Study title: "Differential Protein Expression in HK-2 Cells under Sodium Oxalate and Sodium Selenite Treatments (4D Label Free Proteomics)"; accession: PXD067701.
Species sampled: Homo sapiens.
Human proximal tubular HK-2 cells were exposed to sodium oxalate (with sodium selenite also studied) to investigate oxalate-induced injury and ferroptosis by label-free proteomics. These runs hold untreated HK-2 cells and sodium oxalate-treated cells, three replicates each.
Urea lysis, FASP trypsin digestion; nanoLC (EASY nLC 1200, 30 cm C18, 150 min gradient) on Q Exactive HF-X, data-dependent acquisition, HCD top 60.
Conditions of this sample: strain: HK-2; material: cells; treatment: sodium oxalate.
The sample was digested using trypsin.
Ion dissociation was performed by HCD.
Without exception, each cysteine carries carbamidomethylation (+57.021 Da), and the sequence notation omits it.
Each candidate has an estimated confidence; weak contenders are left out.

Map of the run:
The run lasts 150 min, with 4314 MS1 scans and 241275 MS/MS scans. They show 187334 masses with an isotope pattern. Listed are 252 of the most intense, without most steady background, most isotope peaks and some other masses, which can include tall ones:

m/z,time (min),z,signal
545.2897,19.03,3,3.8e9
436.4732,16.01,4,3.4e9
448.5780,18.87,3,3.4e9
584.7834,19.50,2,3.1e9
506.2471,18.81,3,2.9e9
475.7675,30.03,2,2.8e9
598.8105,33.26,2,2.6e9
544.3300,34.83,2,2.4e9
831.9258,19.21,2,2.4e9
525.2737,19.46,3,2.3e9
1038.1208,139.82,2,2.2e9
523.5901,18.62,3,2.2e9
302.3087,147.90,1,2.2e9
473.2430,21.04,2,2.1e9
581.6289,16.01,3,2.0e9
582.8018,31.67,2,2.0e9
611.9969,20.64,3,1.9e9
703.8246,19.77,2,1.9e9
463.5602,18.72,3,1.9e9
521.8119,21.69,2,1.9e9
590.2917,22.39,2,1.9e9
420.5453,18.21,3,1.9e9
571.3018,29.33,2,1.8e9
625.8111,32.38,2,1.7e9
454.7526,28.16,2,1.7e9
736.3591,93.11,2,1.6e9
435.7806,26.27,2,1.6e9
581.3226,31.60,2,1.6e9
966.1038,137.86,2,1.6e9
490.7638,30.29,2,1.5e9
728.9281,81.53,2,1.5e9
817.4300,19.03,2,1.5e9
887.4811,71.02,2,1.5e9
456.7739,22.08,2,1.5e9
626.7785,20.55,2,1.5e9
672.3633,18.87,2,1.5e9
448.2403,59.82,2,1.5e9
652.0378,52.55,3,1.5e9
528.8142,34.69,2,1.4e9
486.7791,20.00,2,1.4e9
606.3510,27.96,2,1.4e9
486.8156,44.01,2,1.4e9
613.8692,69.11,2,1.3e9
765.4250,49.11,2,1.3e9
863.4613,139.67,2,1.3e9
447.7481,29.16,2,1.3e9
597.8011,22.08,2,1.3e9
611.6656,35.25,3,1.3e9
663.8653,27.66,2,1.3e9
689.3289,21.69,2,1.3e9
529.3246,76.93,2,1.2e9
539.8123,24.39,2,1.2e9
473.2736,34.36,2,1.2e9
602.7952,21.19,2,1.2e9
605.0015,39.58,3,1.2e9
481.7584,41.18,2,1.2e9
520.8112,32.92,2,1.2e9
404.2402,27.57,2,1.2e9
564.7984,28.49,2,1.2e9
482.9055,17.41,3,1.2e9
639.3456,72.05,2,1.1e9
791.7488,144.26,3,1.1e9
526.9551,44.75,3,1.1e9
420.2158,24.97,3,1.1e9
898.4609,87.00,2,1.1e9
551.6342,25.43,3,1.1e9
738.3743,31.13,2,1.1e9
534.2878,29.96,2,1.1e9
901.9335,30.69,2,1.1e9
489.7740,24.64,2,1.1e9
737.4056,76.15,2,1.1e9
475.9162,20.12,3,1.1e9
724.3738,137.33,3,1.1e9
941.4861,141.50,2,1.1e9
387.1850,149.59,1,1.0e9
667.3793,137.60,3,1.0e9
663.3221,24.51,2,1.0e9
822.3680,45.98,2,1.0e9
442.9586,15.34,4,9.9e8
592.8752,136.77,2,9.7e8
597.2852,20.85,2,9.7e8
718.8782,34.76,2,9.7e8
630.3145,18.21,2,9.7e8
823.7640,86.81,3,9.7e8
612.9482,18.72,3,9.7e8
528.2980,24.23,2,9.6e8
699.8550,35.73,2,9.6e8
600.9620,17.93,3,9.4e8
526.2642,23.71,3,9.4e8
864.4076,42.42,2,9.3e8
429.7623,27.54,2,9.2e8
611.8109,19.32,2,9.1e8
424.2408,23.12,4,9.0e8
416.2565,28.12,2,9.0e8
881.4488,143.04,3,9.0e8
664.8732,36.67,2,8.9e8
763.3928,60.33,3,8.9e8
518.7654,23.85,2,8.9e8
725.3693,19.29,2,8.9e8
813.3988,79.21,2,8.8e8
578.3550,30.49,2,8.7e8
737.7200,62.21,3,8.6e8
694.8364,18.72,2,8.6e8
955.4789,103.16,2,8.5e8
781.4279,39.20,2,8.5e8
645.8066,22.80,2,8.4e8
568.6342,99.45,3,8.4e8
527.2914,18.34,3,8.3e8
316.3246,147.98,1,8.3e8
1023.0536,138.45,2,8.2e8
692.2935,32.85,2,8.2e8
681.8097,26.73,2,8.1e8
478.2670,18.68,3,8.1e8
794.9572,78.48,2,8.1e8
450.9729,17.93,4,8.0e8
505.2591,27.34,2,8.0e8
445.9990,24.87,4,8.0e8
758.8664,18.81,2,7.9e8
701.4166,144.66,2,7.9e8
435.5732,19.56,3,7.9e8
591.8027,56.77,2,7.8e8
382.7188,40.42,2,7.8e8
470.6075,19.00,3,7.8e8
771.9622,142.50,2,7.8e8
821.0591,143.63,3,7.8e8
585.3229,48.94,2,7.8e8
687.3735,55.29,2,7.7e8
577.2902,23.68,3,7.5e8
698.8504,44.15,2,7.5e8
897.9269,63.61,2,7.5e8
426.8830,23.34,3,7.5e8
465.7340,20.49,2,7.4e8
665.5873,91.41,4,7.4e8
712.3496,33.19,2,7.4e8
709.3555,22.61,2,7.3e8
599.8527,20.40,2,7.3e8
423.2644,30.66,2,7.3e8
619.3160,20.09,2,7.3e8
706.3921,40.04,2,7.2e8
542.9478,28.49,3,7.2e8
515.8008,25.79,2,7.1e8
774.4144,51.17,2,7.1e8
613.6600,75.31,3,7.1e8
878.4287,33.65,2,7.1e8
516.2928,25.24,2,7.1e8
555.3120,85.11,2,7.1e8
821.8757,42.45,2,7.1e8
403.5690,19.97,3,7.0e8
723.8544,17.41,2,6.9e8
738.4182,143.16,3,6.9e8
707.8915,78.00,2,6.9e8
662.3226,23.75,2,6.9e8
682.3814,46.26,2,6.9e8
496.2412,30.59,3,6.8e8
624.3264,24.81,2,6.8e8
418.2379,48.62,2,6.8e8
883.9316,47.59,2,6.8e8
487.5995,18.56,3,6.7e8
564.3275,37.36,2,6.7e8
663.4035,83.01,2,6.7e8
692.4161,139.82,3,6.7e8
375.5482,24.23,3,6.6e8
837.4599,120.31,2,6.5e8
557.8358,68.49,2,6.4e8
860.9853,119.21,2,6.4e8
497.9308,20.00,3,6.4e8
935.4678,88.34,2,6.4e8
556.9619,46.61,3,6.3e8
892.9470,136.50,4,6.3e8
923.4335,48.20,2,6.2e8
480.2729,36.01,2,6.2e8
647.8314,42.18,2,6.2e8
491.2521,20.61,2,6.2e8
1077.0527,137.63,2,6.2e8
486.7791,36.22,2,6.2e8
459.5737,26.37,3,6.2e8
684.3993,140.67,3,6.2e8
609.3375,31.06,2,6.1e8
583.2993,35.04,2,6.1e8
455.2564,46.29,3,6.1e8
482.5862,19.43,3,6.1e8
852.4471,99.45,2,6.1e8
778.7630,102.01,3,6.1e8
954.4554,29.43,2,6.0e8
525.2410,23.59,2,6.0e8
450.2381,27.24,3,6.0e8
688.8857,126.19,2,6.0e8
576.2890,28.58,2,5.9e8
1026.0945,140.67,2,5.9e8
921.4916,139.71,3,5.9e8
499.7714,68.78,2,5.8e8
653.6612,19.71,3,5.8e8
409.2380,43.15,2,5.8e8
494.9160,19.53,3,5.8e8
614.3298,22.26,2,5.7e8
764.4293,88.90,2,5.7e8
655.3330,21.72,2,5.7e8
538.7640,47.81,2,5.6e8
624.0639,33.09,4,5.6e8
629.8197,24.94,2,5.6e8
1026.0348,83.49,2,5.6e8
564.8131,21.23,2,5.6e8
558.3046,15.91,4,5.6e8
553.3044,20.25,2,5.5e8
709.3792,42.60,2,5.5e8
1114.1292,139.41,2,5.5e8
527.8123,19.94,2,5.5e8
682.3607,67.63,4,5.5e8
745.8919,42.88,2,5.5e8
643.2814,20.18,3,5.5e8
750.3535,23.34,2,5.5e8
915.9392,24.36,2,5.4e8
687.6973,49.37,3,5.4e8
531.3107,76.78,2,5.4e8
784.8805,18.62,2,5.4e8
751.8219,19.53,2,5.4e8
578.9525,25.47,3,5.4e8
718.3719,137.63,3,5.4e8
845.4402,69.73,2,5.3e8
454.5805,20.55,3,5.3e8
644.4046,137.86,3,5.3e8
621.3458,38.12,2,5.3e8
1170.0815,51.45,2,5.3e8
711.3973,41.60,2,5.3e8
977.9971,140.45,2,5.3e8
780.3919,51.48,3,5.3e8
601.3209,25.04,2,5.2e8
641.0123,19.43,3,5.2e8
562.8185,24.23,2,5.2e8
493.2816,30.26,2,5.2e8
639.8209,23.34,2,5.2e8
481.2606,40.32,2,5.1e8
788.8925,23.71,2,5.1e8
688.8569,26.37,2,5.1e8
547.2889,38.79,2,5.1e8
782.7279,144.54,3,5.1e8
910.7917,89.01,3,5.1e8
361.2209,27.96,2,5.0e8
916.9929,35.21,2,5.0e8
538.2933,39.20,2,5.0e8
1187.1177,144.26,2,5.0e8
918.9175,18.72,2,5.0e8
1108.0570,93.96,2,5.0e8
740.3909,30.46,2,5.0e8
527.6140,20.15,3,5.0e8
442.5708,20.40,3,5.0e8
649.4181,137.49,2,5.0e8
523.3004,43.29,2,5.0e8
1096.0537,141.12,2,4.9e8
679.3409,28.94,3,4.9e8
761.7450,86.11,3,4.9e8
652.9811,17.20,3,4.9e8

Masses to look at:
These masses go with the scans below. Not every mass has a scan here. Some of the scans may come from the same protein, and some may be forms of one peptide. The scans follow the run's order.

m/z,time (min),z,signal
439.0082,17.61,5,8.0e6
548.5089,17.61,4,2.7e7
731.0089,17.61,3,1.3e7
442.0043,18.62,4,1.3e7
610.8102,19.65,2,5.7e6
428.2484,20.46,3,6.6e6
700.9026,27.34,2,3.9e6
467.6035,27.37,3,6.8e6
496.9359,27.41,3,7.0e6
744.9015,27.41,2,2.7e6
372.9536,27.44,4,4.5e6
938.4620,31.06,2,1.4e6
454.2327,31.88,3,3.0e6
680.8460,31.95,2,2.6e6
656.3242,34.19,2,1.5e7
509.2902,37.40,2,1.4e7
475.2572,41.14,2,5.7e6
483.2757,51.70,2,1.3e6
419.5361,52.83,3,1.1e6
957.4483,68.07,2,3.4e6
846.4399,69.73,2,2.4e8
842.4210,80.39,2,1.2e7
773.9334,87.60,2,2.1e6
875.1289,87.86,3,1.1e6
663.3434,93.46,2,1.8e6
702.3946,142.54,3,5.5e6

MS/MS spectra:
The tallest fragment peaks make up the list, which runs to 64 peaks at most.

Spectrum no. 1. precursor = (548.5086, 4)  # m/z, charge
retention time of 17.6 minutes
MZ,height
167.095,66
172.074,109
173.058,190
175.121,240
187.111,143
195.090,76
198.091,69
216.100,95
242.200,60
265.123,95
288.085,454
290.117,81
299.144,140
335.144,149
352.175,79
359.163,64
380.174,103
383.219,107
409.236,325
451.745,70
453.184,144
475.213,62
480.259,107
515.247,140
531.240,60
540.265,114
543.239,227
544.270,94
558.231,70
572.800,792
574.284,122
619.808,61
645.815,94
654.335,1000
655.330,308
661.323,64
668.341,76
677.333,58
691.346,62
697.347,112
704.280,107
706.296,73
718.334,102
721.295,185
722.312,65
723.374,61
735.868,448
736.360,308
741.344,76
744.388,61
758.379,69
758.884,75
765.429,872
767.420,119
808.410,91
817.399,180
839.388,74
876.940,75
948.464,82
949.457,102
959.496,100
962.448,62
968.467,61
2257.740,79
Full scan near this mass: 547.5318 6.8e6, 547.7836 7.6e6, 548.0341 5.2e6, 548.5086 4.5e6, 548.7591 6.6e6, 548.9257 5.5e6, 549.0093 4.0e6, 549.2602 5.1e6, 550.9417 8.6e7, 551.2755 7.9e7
Proposed peptide: DGDVGNYYYGQGHPMKPHR, 99%
Assignments:
* 167.095 = int(GH-CO)
* 172.074 = int(GN)
* 173.058 = b2
* 175.121 = y1
* 195.090 = int(GH)
* 288.085 = b3
* 380.174 = int(GQGH)
* 383.219 = y6²⁺
* 409.236 = y3
* 451.745 = y7²⁺
* 480.259 = y8²⁺
* 572.800 = y10²⁺
* 645.815 = y11-NH3²⁺
* 654.335 = y11²⁺
* 721.295 = b7
* 735.868 = y12²⁺
* 765.429 = y6
* 817.399 = y13²⁺

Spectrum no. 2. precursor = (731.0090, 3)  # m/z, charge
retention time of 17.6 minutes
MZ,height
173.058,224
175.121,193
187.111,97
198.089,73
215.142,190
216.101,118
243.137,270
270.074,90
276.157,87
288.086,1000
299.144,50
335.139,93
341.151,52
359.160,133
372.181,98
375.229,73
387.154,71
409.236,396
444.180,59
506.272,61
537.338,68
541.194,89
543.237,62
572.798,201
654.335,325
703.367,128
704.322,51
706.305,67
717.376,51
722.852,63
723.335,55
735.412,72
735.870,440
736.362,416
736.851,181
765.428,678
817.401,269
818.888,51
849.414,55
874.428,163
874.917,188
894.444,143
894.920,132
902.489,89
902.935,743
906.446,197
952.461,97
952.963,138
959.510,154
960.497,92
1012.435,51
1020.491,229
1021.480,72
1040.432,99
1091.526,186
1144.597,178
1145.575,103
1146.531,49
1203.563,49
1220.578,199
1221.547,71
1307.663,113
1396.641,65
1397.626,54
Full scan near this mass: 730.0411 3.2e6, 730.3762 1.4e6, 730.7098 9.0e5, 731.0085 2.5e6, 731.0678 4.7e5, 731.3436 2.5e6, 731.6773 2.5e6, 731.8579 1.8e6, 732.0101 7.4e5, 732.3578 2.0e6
Same neutral mass as scan 1, at another charge and at about the same time. Shared peaks include that scan's b3, y1, y3, y6, y10²⁺, y11²⁺, y12²⁺ and y13²⁺.
Proposed peptide: DGDVGNYYYGQGHPMKPHR, 99%
Assignments:
* 173.058 = b2
* 175.121 = y1
* 270.074 = b3-H2O
* 288.086 = b3
* 335.139 = int(GNY)
* 359.160 = a4
* 387.154 = b4
* 409.236 = y3
* 444.180 = b5
* 537.338 = y4
* 541.194 = b6-NH3
* 572.798 = y10²⁺
* 654.335 = y11²⁺
* 735.870 = y12²⁺
* 765.428 = y6
* 817.401 = y13²⁺
* 874.428 = y14²⁺
* 902.489 = y7
* 902.935 = y15²⁺
* 952.461 = y16²⁺
* 952.963 = y16²⁺ M+1
* 959.510 = y8
* 1144.597 = y10
* 1307.663 = y11

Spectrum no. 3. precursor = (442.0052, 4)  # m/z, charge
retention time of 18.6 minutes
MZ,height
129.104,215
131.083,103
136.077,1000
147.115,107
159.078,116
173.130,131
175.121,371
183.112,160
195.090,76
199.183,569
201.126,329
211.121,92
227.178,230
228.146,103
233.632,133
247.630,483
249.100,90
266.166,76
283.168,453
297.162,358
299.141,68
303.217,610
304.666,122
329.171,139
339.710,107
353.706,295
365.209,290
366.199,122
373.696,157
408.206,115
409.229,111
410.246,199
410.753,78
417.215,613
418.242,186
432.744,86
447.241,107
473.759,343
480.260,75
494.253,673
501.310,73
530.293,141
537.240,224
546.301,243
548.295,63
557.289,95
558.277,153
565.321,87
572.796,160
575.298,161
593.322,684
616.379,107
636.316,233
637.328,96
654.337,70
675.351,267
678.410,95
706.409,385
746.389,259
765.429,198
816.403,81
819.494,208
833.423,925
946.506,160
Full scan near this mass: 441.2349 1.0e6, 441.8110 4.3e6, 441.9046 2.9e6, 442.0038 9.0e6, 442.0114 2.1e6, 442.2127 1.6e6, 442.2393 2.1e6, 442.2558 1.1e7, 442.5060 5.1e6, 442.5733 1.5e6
Proposed peptide: ARHEVLLISAEQDKR, 99%
Assignments:
* 131.083 = int(SA-CO)
* 159.078 = int(SA)
* 173.130 = int(IS-CO)
* 175.121 = y1
* 199.183 = int(LL-CO)
* 201.126 = int(IS)
* 211.121 = b2-NH3
* 227.178 = int(LL)
* 228.146 = b2
* 247.630 = b4²⁺
* 297.162 = b5²⁺
* 303.217 = y2
* 329.171 = y5-H2O²⁺
* 353.706 = b6²⁺
* 365.209 = b3
* 373.696 = y6²⁺
* 408.206 = y7-H2O²⁺
* 410.246 = b7²⁺
* 417.215 = y7²⁺
* 418.242 = y3
* 473.759 = y8²⁺
* 494.253 = b4
* 501.310 = b9-H2O²⁺
* 530.293 = y9²⁺
* 546.301 = y4
* 565.321 = y14³⁺
* 593.322 = b5
* 675.351 = y5
* 678.410 = a6
* 706.409 = b6
* 746.389 = y6
* 816.403 = y7-NH3
* 819.494 = b7
* 833.423 = y7
* 946.506 = y8

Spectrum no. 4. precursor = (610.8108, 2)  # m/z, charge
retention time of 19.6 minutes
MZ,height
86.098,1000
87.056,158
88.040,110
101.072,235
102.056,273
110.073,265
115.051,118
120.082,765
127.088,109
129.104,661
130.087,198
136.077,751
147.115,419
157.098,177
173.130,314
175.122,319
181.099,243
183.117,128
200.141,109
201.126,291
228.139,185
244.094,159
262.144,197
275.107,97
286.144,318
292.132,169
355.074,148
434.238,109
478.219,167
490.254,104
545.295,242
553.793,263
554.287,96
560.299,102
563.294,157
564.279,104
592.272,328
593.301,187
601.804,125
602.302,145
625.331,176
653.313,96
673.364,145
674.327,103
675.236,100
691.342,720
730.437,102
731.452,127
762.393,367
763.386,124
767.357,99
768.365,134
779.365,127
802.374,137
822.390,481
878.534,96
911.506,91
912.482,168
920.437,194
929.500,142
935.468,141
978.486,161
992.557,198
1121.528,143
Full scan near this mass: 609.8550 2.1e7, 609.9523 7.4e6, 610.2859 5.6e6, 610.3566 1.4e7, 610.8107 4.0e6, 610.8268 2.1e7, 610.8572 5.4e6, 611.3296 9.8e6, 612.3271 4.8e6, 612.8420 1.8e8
Proposed peptide: VGEIMQETGTR, 99%
Assignments:
* 86.098 = imm(L/I)
* 101.072 = imm(Q)
* 102.056 = imm(E)
* 129.104 = a2
* 157.098 = b2
* 175.122 = y1
* 286.144 = b3
* 434.238 = y4
* 601.804 = precursor-H2O²⁺
* 602.302 = precursor-NH3²⁺
* 674.327 = y6-NH3
* 691.342 = y6
* 822.390 = y7
* 935.468 = y8
* 1121.528 = y10

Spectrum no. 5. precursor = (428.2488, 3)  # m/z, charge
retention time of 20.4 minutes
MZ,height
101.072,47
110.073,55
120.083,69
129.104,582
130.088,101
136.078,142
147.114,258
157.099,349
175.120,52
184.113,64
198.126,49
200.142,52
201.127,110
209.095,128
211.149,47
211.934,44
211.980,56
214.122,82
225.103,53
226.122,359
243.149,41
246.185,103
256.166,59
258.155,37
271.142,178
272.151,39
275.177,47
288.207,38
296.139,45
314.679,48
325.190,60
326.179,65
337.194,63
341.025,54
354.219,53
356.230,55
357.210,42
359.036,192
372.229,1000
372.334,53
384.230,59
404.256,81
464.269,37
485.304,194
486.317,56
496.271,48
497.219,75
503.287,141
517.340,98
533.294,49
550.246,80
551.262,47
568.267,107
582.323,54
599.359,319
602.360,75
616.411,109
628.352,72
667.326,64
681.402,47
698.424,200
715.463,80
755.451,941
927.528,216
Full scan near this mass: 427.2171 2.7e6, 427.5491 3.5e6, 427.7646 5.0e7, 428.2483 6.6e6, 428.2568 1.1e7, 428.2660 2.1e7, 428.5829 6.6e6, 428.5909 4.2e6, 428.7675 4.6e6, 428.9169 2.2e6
Proposed peptide: SHANSAVVLSAVK, 90%
Assignments:
* 110.073 = imm(H)
* 129.104 = y1-H2O
* 130.088 = y1-NH3
* 147.114 = y1
* 225.103 = b2
* 246.185 = y2
* 296.139 = b3
* 404.256 = y4
* 497.219 = b5
* 517.340 = y5
* 550.246 = b6-H2O
* 616.411 = y6
* 667.326 = b7

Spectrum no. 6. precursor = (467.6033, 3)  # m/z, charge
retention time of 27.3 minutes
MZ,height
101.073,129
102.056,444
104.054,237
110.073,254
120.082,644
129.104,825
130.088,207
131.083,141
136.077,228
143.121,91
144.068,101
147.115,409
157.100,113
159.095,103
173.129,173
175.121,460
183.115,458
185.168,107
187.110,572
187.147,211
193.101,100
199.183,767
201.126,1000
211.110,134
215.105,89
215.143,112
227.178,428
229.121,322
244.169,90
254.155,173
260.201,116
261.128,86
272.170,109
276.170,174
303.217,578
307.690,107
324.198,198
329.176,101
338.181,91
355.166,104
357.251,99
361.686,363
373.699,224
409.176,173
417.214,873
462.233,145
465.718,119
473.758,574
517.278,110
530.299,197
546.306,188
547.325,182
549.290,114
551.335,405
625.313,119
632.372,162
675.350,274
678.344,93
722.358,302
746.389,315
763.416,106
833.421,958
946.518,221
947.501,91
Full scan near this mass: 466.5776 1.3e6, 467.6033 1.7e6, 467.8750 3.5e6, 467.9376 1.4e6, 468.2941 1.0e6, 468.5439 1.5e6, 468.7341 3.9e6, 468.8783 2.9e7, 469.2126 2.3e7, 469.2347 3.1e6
Against scan 3, this peptide measures about 364.20 Da lighter. The peaks in common include scan 3's y4, y5, y6, y6²⁺, y7, y7²⁺, y8²⁺ and y9²⁺. Moved by the same mass: scan 3's b5 to 229.121 (b2 here).
Proposed peptide: EVLLISAEQDKR, 99%
Assignments:
* 101.073 = imm(Q)
* 102.056 = a1
* 175.121 = y1
* 199.183 = int(LL-CO)
* 201.126 = a2
* 211.110 = b2-H2O
* 227.178 = int(LL)
* 229.121 = b2
* 303.217 = y2
* 324.198 = b3-H2O
* 329.176 = y5-H2O²⁺
* 338.181 = y5²⁺
* 373.699 = y6²⁺
* 417.214 = y7²⁺
* 473.758 = y8²⁺
* 530.299 = y9²⁺
* 546.306 = y4
* 675.350 = y5
* 746.389 = y6
* 833.421 = y7

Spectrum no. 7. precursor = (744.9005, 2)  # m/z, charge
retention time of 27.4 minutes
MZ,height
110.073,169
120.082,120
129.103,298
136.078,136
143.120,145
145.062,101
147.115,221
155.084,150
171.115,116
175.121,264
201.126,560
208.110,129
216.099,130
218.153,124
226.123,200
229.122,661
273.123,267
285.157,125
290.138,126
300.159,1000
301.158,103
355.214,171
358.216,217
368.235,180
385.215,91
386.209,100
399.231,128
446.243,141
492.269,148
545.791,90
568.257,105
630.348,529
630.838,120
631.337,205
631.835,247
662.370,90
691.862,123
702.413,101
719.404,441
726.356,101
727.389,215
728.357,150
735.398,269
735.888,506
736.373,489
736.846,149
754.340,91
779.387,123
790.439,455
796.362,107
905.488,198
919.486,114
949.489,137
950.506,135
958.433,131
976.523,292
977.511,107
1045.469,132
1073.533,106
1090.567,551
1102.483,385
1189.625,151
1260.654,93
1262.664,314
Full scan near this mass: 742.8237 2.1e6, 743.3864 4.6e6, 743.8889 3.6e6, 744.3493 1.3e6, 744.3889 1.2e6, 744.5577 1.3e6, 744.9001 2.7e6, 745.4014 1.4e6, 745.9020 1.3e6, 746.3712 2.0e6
Proposed peptide: DIAVNWAGGLHHAK, 99%
Assignments:
* 110.073 = imm(H)
* 129.103 = y1-H2O
* 143.120 = int(AV-CO)
* 147.115 = y1
* 171.115 = int(AV)
* 201.126 = a2
* 218.153 = y2
* 229.122 = b2
* 285.157 = int(AVN)
* 300.159 = b3
* 355.214 = y3
* 399.231 = b4
* 492.269 = y4
* 545.791 = y10²⁺
* 630.838 = y12²⁺
* 662.370 = y6
* 719.404 = y7
* 735.888 = precursor-H2O²⁺
* 736.373 = precursor-NH3²⁺
* 790.439 = y8
* 976.523 = y9
* 1073.533 = y10-NH3
* 1090.567 = y10
* 1189.625 = y11
* 1260.654 = y12

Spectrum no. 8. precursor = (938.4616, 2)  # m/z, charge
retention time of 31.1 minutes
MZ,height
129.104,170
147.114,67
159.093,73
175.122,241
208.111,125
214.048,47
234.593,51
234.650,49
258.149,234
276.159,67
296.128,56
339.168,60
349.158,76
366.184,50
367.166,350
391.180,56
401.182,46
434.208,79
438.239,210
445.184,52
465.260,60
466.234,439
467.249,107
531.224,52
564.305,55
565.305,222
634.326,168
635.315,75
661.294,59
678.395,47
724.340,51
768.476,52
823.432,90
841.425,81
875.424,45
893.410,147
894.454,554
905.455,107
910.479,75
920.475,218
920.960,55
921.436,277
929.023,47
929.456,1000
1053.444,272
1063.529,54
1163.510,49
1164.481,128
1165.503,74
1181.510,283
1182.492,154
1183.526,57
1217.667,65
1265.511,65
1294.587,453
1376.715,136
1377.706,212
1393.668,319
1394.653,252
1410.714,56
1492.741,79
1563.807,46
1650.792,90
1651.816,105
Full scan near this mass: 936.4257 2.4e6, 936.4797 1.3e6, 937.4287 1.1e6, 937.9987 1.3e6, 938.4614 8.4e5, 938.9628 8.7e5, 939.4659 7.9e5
Proposed peptide: QPSAVVLQCGSDSLSGDR, 90%
Assignments:
* 175.122 = y1
* 208.111 = b2-H2O
* 258.149 = int(SAV)
* 296.128 = b3-NH3
* 366.184 = b4-H2O
* 367.166 = b4-NH3
* 434.208 = y4
* 466.234 = b5-NH3
* 565.305 = b6-NH3
* 634.326 = y6
* 678.395 = b7-NH3
* 893.410 = y9
* 929.456 = precursor-H2O²⁺
* 1053.444 = y10
* 1164.481 = y11-NH3
* 1181.510 = y11
* 1294.587 = y12
* 1393.668 = y13
* 1492.741 = y14
* 1650.792 = y16

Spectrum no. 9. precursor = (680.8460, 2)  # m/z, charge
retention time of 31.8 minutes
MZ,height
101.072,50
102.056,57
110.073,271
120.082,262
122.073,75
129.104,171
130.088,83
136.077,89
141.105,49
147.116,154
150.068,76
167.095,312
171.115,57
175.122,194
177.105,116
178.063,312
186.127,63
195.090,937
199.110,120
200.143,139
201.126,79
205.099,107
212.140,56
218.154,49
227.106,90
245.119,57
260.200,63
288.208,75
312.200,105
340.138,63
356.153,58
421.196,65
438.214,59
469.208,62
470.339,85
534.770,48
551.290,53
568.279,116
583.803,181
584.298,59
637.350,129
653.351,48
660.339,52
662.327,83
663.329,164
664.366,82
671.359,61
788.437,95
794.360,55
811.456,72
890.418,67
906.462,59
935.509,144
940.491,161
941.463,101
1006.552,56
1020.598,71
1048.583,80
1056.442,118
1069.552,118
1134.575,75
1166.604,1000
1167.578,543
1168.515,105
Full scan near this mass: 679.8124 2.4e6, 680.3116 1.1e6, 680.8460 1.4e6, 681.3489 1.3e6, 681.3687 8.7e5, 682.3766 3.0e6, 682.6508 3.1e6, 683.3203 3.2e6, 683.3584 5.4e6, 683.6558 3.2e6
Proposed peptide: GHPEEFYNLVR, 99%
Assignments:
* 102.056 = imm(E)
* 110.073 = imm(H)
* 120.082 = imm(F)
* 136.077 = imm(Y)
* 167.095 = a2
* 175.122 = y1
* 195.090 = b2
* 199.110 = int(PE-CO)
* 227.106 = int(PE)
* 421.196 = b4
* 583.803 = y9²⁺
* 811.456 = y6
* 940.491 = y7
* 1069.552 = y8
* 1166.604 = y9

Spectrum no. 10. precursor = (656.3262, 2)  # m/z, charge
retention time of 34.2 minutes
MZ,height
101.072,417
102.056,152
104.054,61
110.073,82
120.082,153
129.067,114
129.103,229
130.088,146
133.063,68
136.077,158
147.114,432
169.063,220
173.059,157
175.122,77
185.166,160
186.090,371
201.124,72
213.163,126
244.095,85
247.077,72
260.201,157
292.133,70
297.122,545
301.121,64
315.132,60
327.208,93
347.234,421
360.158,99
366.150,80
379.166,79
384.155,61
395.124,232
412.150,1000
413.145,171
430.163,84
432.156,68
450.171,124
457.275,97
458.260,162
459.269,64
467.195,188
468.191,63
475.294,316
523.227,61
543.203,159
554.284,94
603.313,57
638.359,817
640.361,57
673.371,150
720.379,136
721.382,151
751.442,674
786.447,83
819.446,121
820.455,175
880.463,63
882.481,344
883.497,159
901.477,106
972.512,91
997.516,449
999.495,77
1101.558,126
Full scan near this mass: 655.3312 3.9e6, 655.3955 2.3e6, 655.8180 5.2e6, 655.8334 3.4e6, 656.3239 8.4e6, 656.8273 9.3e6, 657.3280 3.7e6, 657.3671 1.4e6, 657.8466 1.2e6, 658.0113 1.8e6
Proposed peptide: EGQDMLYQSLK, 99%
Assignments:
* 101.072 = imm(Q)
* 102.056 = a1
* 104.054 = imm(M)
* 129.103 = y1-H2O
* 130.088 = y1-NH3
* 136.077 = imm(Y)
* 147.114 = y1
* 169.063 = b2-H2O
* 186.090 = int(GQ)
* 201.124 = int(SL)
* 244.095 = int(QD)
* 247.077 = int(DM)
* 260.201 = y2
* 292.133 = int(YQ)
* 297.122 = b3-H2O
* 315.132 = b3
* 347.234 = y3
* 379.166 = int(YQS)
* 412.150 = b4-H2O
* 430.163 = b4
* 458.260 = y4-NH3
* 475.294 = y4
* 523.227 = int(DMLY)
* 554.284 = y9-H2O²⁺
* 638.359 = y5
* 751.442 = y6
* 882.481 = y7
* 997.516 = y8

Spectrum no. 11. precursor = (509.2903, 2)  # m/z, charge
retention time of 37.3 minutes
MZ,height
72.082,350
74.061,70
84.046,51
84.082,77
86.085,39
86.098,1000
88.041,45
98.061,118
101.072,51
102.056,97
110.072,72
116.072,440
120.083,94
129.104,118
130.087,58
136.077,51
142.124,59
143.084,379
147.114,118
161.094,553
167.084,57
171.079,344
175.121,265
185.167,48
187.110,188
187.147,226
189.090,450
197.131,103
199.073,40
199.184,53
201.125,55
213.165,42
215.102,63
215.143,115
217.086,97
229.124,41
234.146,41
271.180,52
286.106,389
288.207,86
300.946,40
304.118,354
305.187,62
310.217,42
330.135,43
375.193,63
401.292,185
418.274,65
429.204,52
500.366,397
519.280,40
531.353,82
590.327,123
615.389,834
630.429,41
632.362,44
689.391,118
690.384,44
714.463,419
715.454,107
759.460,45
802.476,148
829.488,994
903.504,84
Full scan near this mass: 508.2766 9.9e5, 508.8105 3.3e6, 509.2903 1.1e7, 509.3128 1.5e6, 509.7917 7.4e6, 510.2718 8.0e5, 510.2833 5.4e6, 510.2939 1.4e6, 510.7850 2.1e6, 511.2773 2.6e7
Proposed peptide: STDVDVILR, 99%
Assignments:
* 72.082 = imm(V)
* 74.061 = imm(T)
* 86.098 = imm(L/I)
* 88.041 = imm(D)
* 161.094 = a2
* 171.079 = b2-H2O
* 175.121 = y1
* 185.167 = int(VI-CO)
* 189.090 = b2
* 199.073 = int(TD-H2O)
* 213.165 = int(VI)
* 217.086 = int(TD)
* 271.180 = y2-NH3
* 286.106 = b3-H2O
* 288.207 = y2
* 304.118 = b3
* 330.135 = int(DVD)
* 401.292 = y3
* 429.204 = int(DVDV)
* 500.366 = y4
* 615.389 = y5
* 714.463 = y6
* 829.488 = y7

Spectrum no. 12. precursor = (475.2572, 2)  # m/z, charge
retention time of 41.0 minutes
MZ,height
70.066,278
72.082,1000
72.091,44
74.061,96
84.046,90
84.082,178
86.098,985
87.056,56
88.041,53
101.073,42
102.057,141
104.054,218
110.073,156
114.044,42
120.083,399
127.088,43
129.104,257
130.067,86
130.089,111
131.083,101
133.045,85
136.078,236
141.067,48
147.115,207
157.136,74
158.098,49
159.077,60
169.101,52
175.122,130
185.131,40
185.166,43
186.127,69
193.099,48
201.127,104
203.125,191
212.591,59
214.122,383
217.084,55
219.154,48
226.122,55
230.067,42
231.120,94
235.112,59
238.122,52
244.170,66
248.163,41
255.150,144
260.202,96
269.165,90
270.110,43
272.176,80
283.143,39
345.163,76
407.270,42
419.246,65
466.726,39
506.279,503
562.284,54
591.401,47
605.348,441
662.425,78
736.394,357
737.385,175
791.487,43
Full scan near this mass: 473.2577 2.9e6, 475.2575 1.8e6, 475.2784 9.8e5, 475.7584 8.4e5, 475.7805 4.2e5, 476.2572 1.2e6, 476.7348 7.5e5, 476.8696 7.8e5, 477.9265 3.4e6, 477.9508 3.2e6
Proposed peptide: GGVMVSFPR, 99%
Assignments:
* 70.066 = imm(P)
* 72.082 = imm(V)
* 87.056 = a2
* 104.054 = imm(M)
* 120.083 = imm(F)
* 158.098 = y1-NH3
* 175.122 = y1
* 186.127 = a3
* 203.125 = int(VM-CO)
* 214.122 = b3
* 231.120 = int(VM)
* 235.112 = int(SF)
* 255.150 = y2-NH3
* 272.176 = y2
* 345.163 = b4
* 419.246 = y3
* 506.279 = y4
* 605.348 = y5
* 736.394 = y6

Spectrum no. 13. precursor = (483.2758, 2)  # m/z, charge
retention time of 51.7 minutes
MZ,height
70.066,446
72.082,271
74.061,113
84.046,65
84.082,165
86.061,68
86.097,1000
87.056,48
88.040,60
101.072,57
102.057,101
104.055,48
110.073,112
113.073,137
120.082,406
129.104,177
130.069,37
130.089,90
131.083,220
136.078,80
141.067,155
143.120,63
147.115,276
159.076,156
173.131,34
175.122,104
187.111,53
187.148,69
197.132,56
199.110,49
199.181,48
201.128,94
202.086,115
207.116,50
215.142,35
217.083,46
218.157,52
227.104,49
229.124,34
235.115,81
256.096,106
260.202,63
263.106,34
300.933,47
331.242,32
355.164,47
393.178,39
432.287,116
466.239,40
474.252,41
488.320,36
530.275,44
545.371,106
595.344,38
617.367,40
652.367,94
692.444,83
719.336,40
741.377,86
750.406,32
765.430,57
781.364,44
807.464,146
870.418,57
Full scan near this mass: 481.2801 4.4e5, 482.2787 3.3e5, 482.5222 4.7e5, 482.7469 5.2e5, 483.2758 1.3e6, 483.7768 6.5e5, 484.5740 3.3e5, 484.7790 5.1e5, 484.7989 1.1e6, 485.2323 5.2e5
Proposed peptide: GTDFLTAIK, 99%
Assignments:
* 74.061 = imm(T)
* 84.082 = imm(K-NH3)
* 86.097 = imm(L/I)
* 88.040 = imm(D)
* 120.082 = imm(F)
* 129.104 = y1-H2O
* 130.089 = y1-NH3
* 131.083 = a2
* 141.067 = b2-H2O
* 147.115 = y1
* 159.076 = b2
* 187.148 = int(LT-CO)
* 197.132 = int(LT-H2O)
* 215.142 = int(LT)
* 217.083 = int(TD)
* 256.096 = b3-H2O
* 260.202 = y2
* 263.106 = int(DF)
* 331.242 = y3
* 432.287 = y4
* 545.371 = y5
* 692.444 = y6
* 807.464 = y7

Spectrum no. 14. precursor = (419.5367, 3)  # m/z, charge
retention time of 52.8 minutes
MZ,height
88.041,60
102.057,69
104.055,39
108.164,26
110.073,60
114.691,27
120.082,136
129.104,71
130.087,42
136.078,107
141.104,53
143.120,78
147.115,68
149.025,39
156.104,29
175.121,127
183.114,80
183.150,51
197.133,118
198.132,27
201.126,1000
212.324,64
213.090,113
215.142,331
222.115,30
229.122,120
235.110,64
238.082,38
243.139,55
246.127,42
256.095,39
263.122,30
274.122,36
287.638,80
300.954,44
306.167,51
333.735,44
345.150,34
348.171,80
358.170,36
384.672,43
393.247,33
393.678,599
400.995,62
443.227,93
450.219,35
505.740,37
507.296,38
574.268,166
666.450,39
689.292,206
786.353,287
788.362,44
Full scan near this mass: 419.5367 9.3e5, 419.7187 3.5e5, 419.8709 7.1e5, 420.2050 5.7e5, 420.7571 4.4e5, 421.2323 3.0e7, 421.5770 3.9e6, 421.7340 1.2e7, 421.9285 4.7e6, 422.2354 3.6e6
Proposed peptide: DLELPDMHMR, 99%
Assignments:
* 88.041 = a1
* 102.057 = imm(E)
* 104.055 = imm(M)
* 110.073 = imm(H)
* 175.121 = y1
* 201.126 = a2
* 213.090 = int(PD)
* 215.142 = int(LE-CO)
* 222.115 = y3²⁺
* 229.122 = b2
* 243.139 = int(LE)
* 287.638 = y4²⁺
* 306.167 = y2
* 345.150 = y5²⁺
* 358.170 = b3
* 384.672 = y6-H2O²⁺
* 393.678 = y6²⁺
* 443.227 = y3
* 450.219 = y7²⁺
* 505.740 = y8-H2O²⁺
* 574.268 = y4
* 689.292 = y5
* 786.353 = y6

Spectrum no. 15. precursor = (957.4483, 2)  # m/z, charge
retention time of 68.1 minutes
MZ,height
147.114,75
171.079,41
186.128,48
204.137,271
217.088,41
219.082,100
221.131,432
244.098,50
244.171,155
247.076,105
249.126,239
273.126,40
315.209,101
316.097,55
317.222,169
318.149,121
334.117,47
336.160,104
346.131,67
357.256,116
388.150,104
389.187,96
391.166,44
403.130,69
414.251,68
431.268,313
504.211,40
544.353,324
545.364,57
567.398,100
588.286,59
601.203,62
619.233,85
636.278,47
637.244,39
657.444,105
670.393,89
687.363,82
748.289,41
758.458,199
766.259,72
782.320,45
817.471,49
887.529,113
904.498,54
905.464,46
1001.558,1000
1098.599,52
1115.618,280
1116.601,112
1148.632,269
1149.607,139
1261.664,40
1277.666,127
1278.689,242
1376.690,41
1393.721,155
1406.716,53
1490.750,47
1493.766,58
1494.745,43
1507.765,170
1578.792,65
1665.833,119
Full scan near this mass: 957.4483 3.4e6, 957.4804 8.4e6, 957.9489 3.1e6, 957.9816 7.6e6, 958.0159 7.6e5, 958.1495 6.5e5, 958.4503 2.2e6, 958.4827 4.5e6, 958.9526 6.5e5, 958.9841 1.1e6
Proposed peptide: DMSSSEEFPSFGAQVAPK, 99%
Assignments:
* 147.114 = y1
* 219.082 = a2
* 244.171 = y2
* 247.076 = b2
* 315.209 = y3
* 316.097 = b3-H2O
* 346.131 = int(SEE)
* 389.187 = int(PSFG)
* 403.130 = b4-H2O
* 588.286 = int(PSFGAQ)
* 670.393 = y7
* 766.259 = b7
* 817.471 = y8
* 904.498 = y9
* 1001.558 = y10
* 1148.632 = y11
* 1277.666 = y12
* 1406.716 = y13
* 1493.766 = y14

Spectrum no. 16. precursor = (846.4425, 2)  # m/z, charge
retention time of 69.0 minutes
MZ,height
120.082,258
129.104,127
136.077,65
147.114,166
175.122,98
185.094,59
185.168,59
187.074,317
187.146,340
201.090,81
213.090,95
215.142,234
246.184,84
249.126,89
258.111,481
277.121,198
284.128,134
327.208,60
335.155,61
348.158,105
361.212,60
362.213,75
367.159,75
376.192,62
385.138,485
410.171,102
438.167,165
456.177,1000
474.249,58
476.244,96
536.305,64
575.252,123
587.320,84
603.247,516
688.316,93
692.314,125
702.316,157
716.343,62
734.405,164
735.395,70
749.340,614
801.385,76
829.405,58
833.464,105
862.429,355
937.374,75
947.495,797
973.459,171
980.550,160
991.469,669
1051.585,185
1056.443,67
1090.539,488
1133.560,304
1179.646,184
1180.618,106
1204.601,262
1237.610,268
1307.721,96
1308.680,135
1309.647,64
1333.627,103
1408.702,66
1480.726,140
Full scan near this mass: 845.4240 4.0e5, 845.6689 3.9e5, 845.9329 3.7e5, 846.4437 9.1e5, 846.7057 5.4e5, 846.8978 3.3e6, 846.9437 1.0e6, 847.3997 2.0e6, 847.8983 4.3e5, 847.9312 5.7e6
Proposed peptide: DPATQQAFVFGQNLR, 90%
Assignments:
* 120.082 = imm(F)
* 175.122 = y1
* 185.094 = a2
* 213.090 = b2
* 284.128 = b3
* 734.405 = y6
* 833.464 = y7
* 980.550 = y8
* 1051.585 = y9
* 1179.646 = y10
* 1307.721 = y11

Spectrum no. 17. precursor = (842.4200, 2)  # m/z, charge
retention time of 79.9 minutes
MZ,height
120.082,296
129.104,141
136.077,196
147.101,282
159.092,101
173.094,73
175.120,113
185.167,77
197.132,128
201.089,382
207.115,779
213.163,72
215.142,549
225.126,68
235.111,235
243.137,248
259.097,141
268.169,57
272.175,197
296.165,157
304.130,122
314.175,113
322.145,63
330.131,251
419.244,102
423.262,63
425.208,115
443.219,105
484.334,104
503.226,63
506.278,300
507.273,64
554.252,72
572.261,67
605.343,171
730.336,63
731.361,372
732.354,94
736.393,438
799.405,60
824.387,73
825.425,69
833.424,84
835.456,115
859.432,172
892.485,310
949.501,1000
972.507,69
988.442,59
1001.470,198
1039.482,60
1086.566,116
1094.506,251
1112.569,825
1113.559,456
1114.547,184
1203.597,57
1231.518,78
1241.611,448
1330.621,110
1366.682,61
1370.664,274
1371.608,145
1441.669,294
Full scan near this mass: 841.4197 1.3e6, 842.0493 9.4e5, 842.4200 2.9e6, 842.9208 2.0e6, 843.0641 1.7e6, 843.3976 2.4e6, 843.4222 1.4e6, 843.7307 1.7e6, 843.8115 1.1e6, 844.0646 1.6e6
Relative to scan 12, this peptide measures about 734.33 Da heavier. Recurring here: scan 12's y1, y2, y3, y4, y5 and y6.
Proposed peptide: EIAEEYGGVMVSFPR, 99%
Assignments:
* 120.082 = imm(F)
* 136.077 = imm(Y)
* 173.094 = int(AE-CO)
* 175.120 = y1
* 201.089 = int(AE)
* 207.115 = int(SF-CO)
* 215.142 = a2
* 225.126 = b2-H2O
* 235.111 = int(SF)
* 243.137 = b2
* 259.097 = int(EE)
* 272.175 = y2
* 296.165 = b3-H2O
* 314.175 = b3
* 330.131 = int(AEE)
* 419.244 = y3
* 425.208 = b4-H2O
* 443.219 = b4
* 506.278 = y4
* 554.252 = b5-H2O
* 572.261 = b5
* 605.343 = y5
* 736.393 = y6
* 833.424 = precursor-H2O²⁺
* 835.456 = y7
* 892.485 = y8
* 949.501 = y9
* 1112.569 = y10
* 1241.611 = y11
* 1370.664 = y12
* 1441.669 = y13

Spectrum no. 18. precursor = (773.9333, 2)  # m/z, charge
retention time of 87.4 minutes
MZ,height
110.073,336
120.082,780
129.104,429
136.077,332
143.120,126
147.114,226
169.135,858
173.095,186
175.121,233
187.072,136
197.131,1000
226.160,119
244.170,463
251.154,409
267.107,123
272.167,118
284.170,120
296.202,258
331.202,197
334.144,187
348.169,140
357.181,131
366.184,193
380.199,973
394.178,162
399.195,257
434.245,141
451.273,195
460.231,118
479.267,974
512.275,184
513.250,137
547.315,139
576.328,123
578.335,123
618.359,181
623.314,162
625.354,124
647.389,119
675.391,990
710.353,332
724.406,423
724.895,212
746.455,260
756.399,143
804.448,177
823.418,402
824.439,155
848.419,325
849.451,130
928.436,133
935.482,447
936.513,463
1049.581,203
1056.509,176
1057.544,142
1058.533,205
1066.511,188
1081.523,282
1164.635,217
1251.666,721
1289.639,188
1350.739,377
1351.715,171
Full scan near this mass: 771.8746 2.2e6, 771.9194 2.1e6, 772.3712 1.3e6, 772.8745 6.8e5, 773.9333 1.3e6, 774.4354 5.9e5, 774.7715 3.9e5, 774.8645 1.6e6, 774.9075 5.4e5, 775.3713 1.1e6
Proposed peptide: VPVSDLLLSYESPK, 99%
Assignments:
* 129.104 = y1-H2O
* 136.077 = imm(Y)
* 147.114 = y1
* 169.135 = a2
* 197.131 = b2
* 226.160 = y2-H2O
* 244.170 = y2
* 296.202 = b3
* 331.202 = y3
* 399.195 = int(PVSD)
* 512.275 = int(PVSDL)
* 623.314 = y5
* 710.353 = y6
* 724.406 = y13²⁺
* 823.418 = y7
* 936.513 = y8
* 1049.581 = y9
* 1164.635 = y10
* 1251.666 = y11
* 1350.739 = y12

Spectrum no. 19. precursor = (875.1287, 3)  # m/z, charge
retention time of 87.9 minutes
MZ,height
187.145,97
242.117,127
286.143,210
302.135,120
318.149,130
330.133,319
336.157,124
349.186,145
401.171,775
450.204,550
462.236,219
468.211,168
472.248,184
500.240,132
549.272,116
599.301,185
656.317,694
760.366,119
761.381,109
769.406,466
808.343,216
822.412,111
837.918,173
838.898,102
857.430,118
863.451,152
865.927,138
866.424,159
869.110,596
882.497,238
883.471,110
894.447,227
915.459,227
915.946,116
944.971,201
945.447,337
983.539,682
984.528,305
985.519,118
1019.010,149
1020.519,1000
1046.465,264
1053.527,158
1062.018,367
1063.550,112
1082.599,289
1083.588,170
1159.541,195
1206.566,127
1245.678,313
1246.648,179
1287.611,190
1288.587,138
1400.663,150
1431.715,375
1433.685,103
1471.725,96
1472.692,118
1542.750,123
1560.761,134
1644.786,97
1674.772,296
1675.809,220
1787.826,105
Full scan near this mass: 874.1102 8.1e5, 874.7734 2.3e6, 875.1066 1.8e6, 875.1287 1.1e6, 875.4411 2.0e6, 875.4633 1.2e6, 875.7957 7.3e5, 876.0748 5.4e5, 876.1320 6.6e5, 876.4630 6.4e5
Proposed peptide: QPTGTVPLSVTAALQLTHSQEDSSR, 90%
Assignments:
* 349.186 = y3
* 468.211 = b5-NH3
* 808.343 = y7
* 822.412 = y15²⁺
* 863.451 = b9-H2O
* 869.110 = precursor-H2O³⁺
* 915.459 = y17²⁺
* 1020.519 = y19²⁺
* 1046.465 = y9
* 1159.541 = y10
* 1287.611 = y11
* 1400.663 = y12
* 1471.725 = y13
* 1542.750 = y14

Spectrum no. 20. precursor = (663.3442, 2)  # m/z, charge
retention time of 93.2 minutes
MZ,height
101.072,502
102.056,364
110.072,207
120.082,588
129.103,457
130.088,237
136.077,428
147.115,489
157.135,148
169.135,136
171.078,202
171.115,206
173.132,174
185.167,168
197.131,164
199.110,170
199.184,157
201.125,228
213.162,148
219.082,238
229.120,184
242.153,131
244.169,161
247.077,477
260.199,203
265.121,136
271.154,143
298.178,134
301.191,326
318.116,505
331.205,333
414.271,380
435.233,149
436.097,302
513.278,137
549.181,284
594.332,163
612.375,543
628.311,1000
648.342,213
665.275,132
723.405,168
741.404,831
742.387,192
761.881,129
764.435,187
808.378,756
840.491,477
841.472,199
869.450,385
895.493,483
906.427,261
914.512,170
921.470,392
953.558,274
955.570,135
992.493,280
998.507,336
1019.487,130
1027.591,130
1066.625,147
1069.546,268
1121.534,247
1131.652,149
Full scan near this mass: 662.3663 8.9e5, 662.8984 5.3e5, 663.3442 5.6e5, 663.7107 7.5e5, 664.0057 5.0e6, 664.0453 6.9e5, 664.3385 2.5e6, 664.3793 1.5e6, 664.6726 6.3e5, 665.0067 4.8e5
Proposed peptide: DMAIMAVNSFVK, 85%
Assignments:
* 120.082 = imm(F)
* 129.103 = y1-H2O
* 130.088 = y1-NH3
* 147.115 = y1
* 219.082 = a2
* 247.077 = b2
* 318.116 = b3
* 594.332 = y5
* 764.435 = y7

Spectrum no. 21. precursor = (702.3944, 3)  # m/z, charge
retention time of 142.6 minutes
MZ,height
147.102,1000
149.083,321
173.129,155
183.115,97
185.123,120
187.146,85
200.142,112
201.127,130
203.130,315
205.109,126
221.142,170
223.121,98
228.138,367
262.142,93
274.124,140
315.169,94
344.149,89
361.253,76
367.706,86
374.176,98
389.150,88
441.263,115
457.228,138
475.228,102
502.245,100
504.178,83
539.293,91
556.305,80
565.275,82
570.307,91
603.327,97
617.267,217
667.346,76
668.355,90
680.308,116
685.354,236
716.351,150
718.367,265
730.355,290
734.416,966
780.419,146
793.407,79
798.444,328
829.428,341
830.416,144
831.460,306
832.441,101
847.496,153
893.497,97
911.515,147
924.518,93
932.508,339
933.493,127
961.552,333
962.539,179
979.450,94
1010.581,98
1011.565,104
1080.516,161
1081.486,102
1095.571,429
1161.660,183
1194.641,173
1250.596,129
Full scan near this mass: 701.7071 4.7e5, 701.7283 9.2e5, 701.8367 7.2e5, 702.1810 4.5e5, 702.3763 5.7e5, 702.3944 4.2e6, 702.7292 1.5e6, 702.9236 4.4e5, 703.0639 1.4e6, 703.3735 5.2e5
Proposed peptide: EKADIQLLVYTIDDLIDK, 99%
Assignments:
* 262.142 = y2
* 315.169 = int(KAD)
* 344.149 = int(IDD)
* 539.293 = b5-H2O
* 603.327 = y5
* 667.346 = b6-H2O
* 685.354 = b6
* 718.367 = y6
* 780.419 = b7-H2O
* 798.444 = b7
* 831.460 = y7
* 893.497 = b8-H2O
* 911.515 = b8
* 924.518 = y16²⁺
* 932.508 = y8
* 1010.581 = b9
* 1095.571 = y9
* 1194.641 = y10
Apparently also in the isolation window: ICEVDLVISLNIPFETLK (3+, m/z 701.73): b2 274.124, b5 617.267, b6 730.355, y6 734.416, y7 847.496, y10 1161.660

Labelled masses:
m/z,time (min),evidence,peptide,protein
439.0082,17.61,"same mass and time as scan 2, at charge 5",DGDVGNYYYGQGHPMKPHR,HDAC1
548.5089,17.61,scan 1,DGDVGNYYYGQGHPMKPHR,HDAC1
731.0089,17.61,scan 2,DGDVGNYYYGQGHPMKPHR,HDAC1
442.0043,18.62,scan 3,ARHEVLLISAEQDKR,HDLBP
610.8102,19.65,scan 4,VGEIMQETGTR,HDLBP
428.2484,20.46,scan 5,SHANSAVVLSAVK,AP2B1 (or a close relative)
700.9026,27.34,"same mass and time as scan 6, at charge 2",EVLLISAEQDKR,HDLBP
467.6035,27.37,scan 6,EVLLISAEQDKR,HDLBP
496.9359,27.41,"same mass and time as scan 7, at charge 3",DIAVNWAGGLHHAK,HDAC1
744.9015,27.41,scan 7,DIAVNWAGGLHHAK,HDAC1
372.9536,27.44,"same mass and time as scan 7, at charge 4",DIAVNWAGGLHHAK,HDAC1
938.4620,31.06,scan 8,QPSAVVLQCGSDSLSGDR,HDAC1
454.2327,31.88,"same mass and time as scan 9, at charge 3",GHPEEFYNLVR,FDFT1
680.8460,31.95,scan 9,GHPEEFYNLVR,FDFT1
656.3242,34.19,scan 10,EGQDMLYQSLK,AP2B1 (or a close relative)
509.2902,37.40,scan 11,STDVDVILR,ABHD10
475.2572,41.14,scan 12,GGVMVSFPR,HDLBP
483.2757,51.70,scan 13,GTDFLTAIK,TBCE
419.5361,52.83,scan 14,DLELPDMHMR,PHC2
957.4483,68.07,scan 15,DMSSSEEFPSFGAQVAPK,HDLBP
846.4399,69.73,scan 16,DPATQQAFVFGQNLR,RANBP3
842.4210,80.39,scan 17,EIAEEYGGVMVSFPR,HDLBP
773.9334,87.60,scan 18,VPVSDLLLSYESPK,TBCE
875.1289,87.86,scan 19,QPTGTVPLSVTAALQLTHSQEDSSR,PHC2
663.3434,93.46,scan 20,DMAIMAVNSFVK,AP2B1
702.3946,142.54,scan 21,EKADIQLLVYTIDDLIDK,ABHD10

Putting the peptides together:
- Scans 1, 2, 7 and 8: 3 peptides of Histone deacetylase 1 (HDAC1, Q13547). These scans cover residues 16-34, 130-143 and 253-270 of its 482 residues.
- Scans 3, 4, 6, 12, 15 and 17: 6 peptides of Vigilin (HDLBP, Q00341). These scans cover residues 208-222, 245-255, 825-839 and 1243-1260 of its 1268 residues.
- Scans 5, 10 and 20: 3 peptides of AP-2 complex subunit beta (AP2B1, P63010). These scans cover residues 82-93, 249-261 and 882-892 of its 937 residues. 2 of the peptides could also come from a close relative.
- Scans 11 and 21: 2 peptides of Palmitoyl-protein thioesterase ABHD10, mitochondrial (ABHD10, Q9NUJ1). These scans cover residues 266-274 and 283-300 of its 306 residues.
- Scans 13 and 18: 2 peptides of Tubulin-specific chaperone E (TBCE, Q15813). These scans cover residues 78-86 and 484-497 of its 527 residues.
- Scans 14 and 19: 2 peptides of Polyhomeotic-like protein 2 (PHC2, Q8IXK0). These scans cover residues 715-739 and 768-777 of its 858 residues.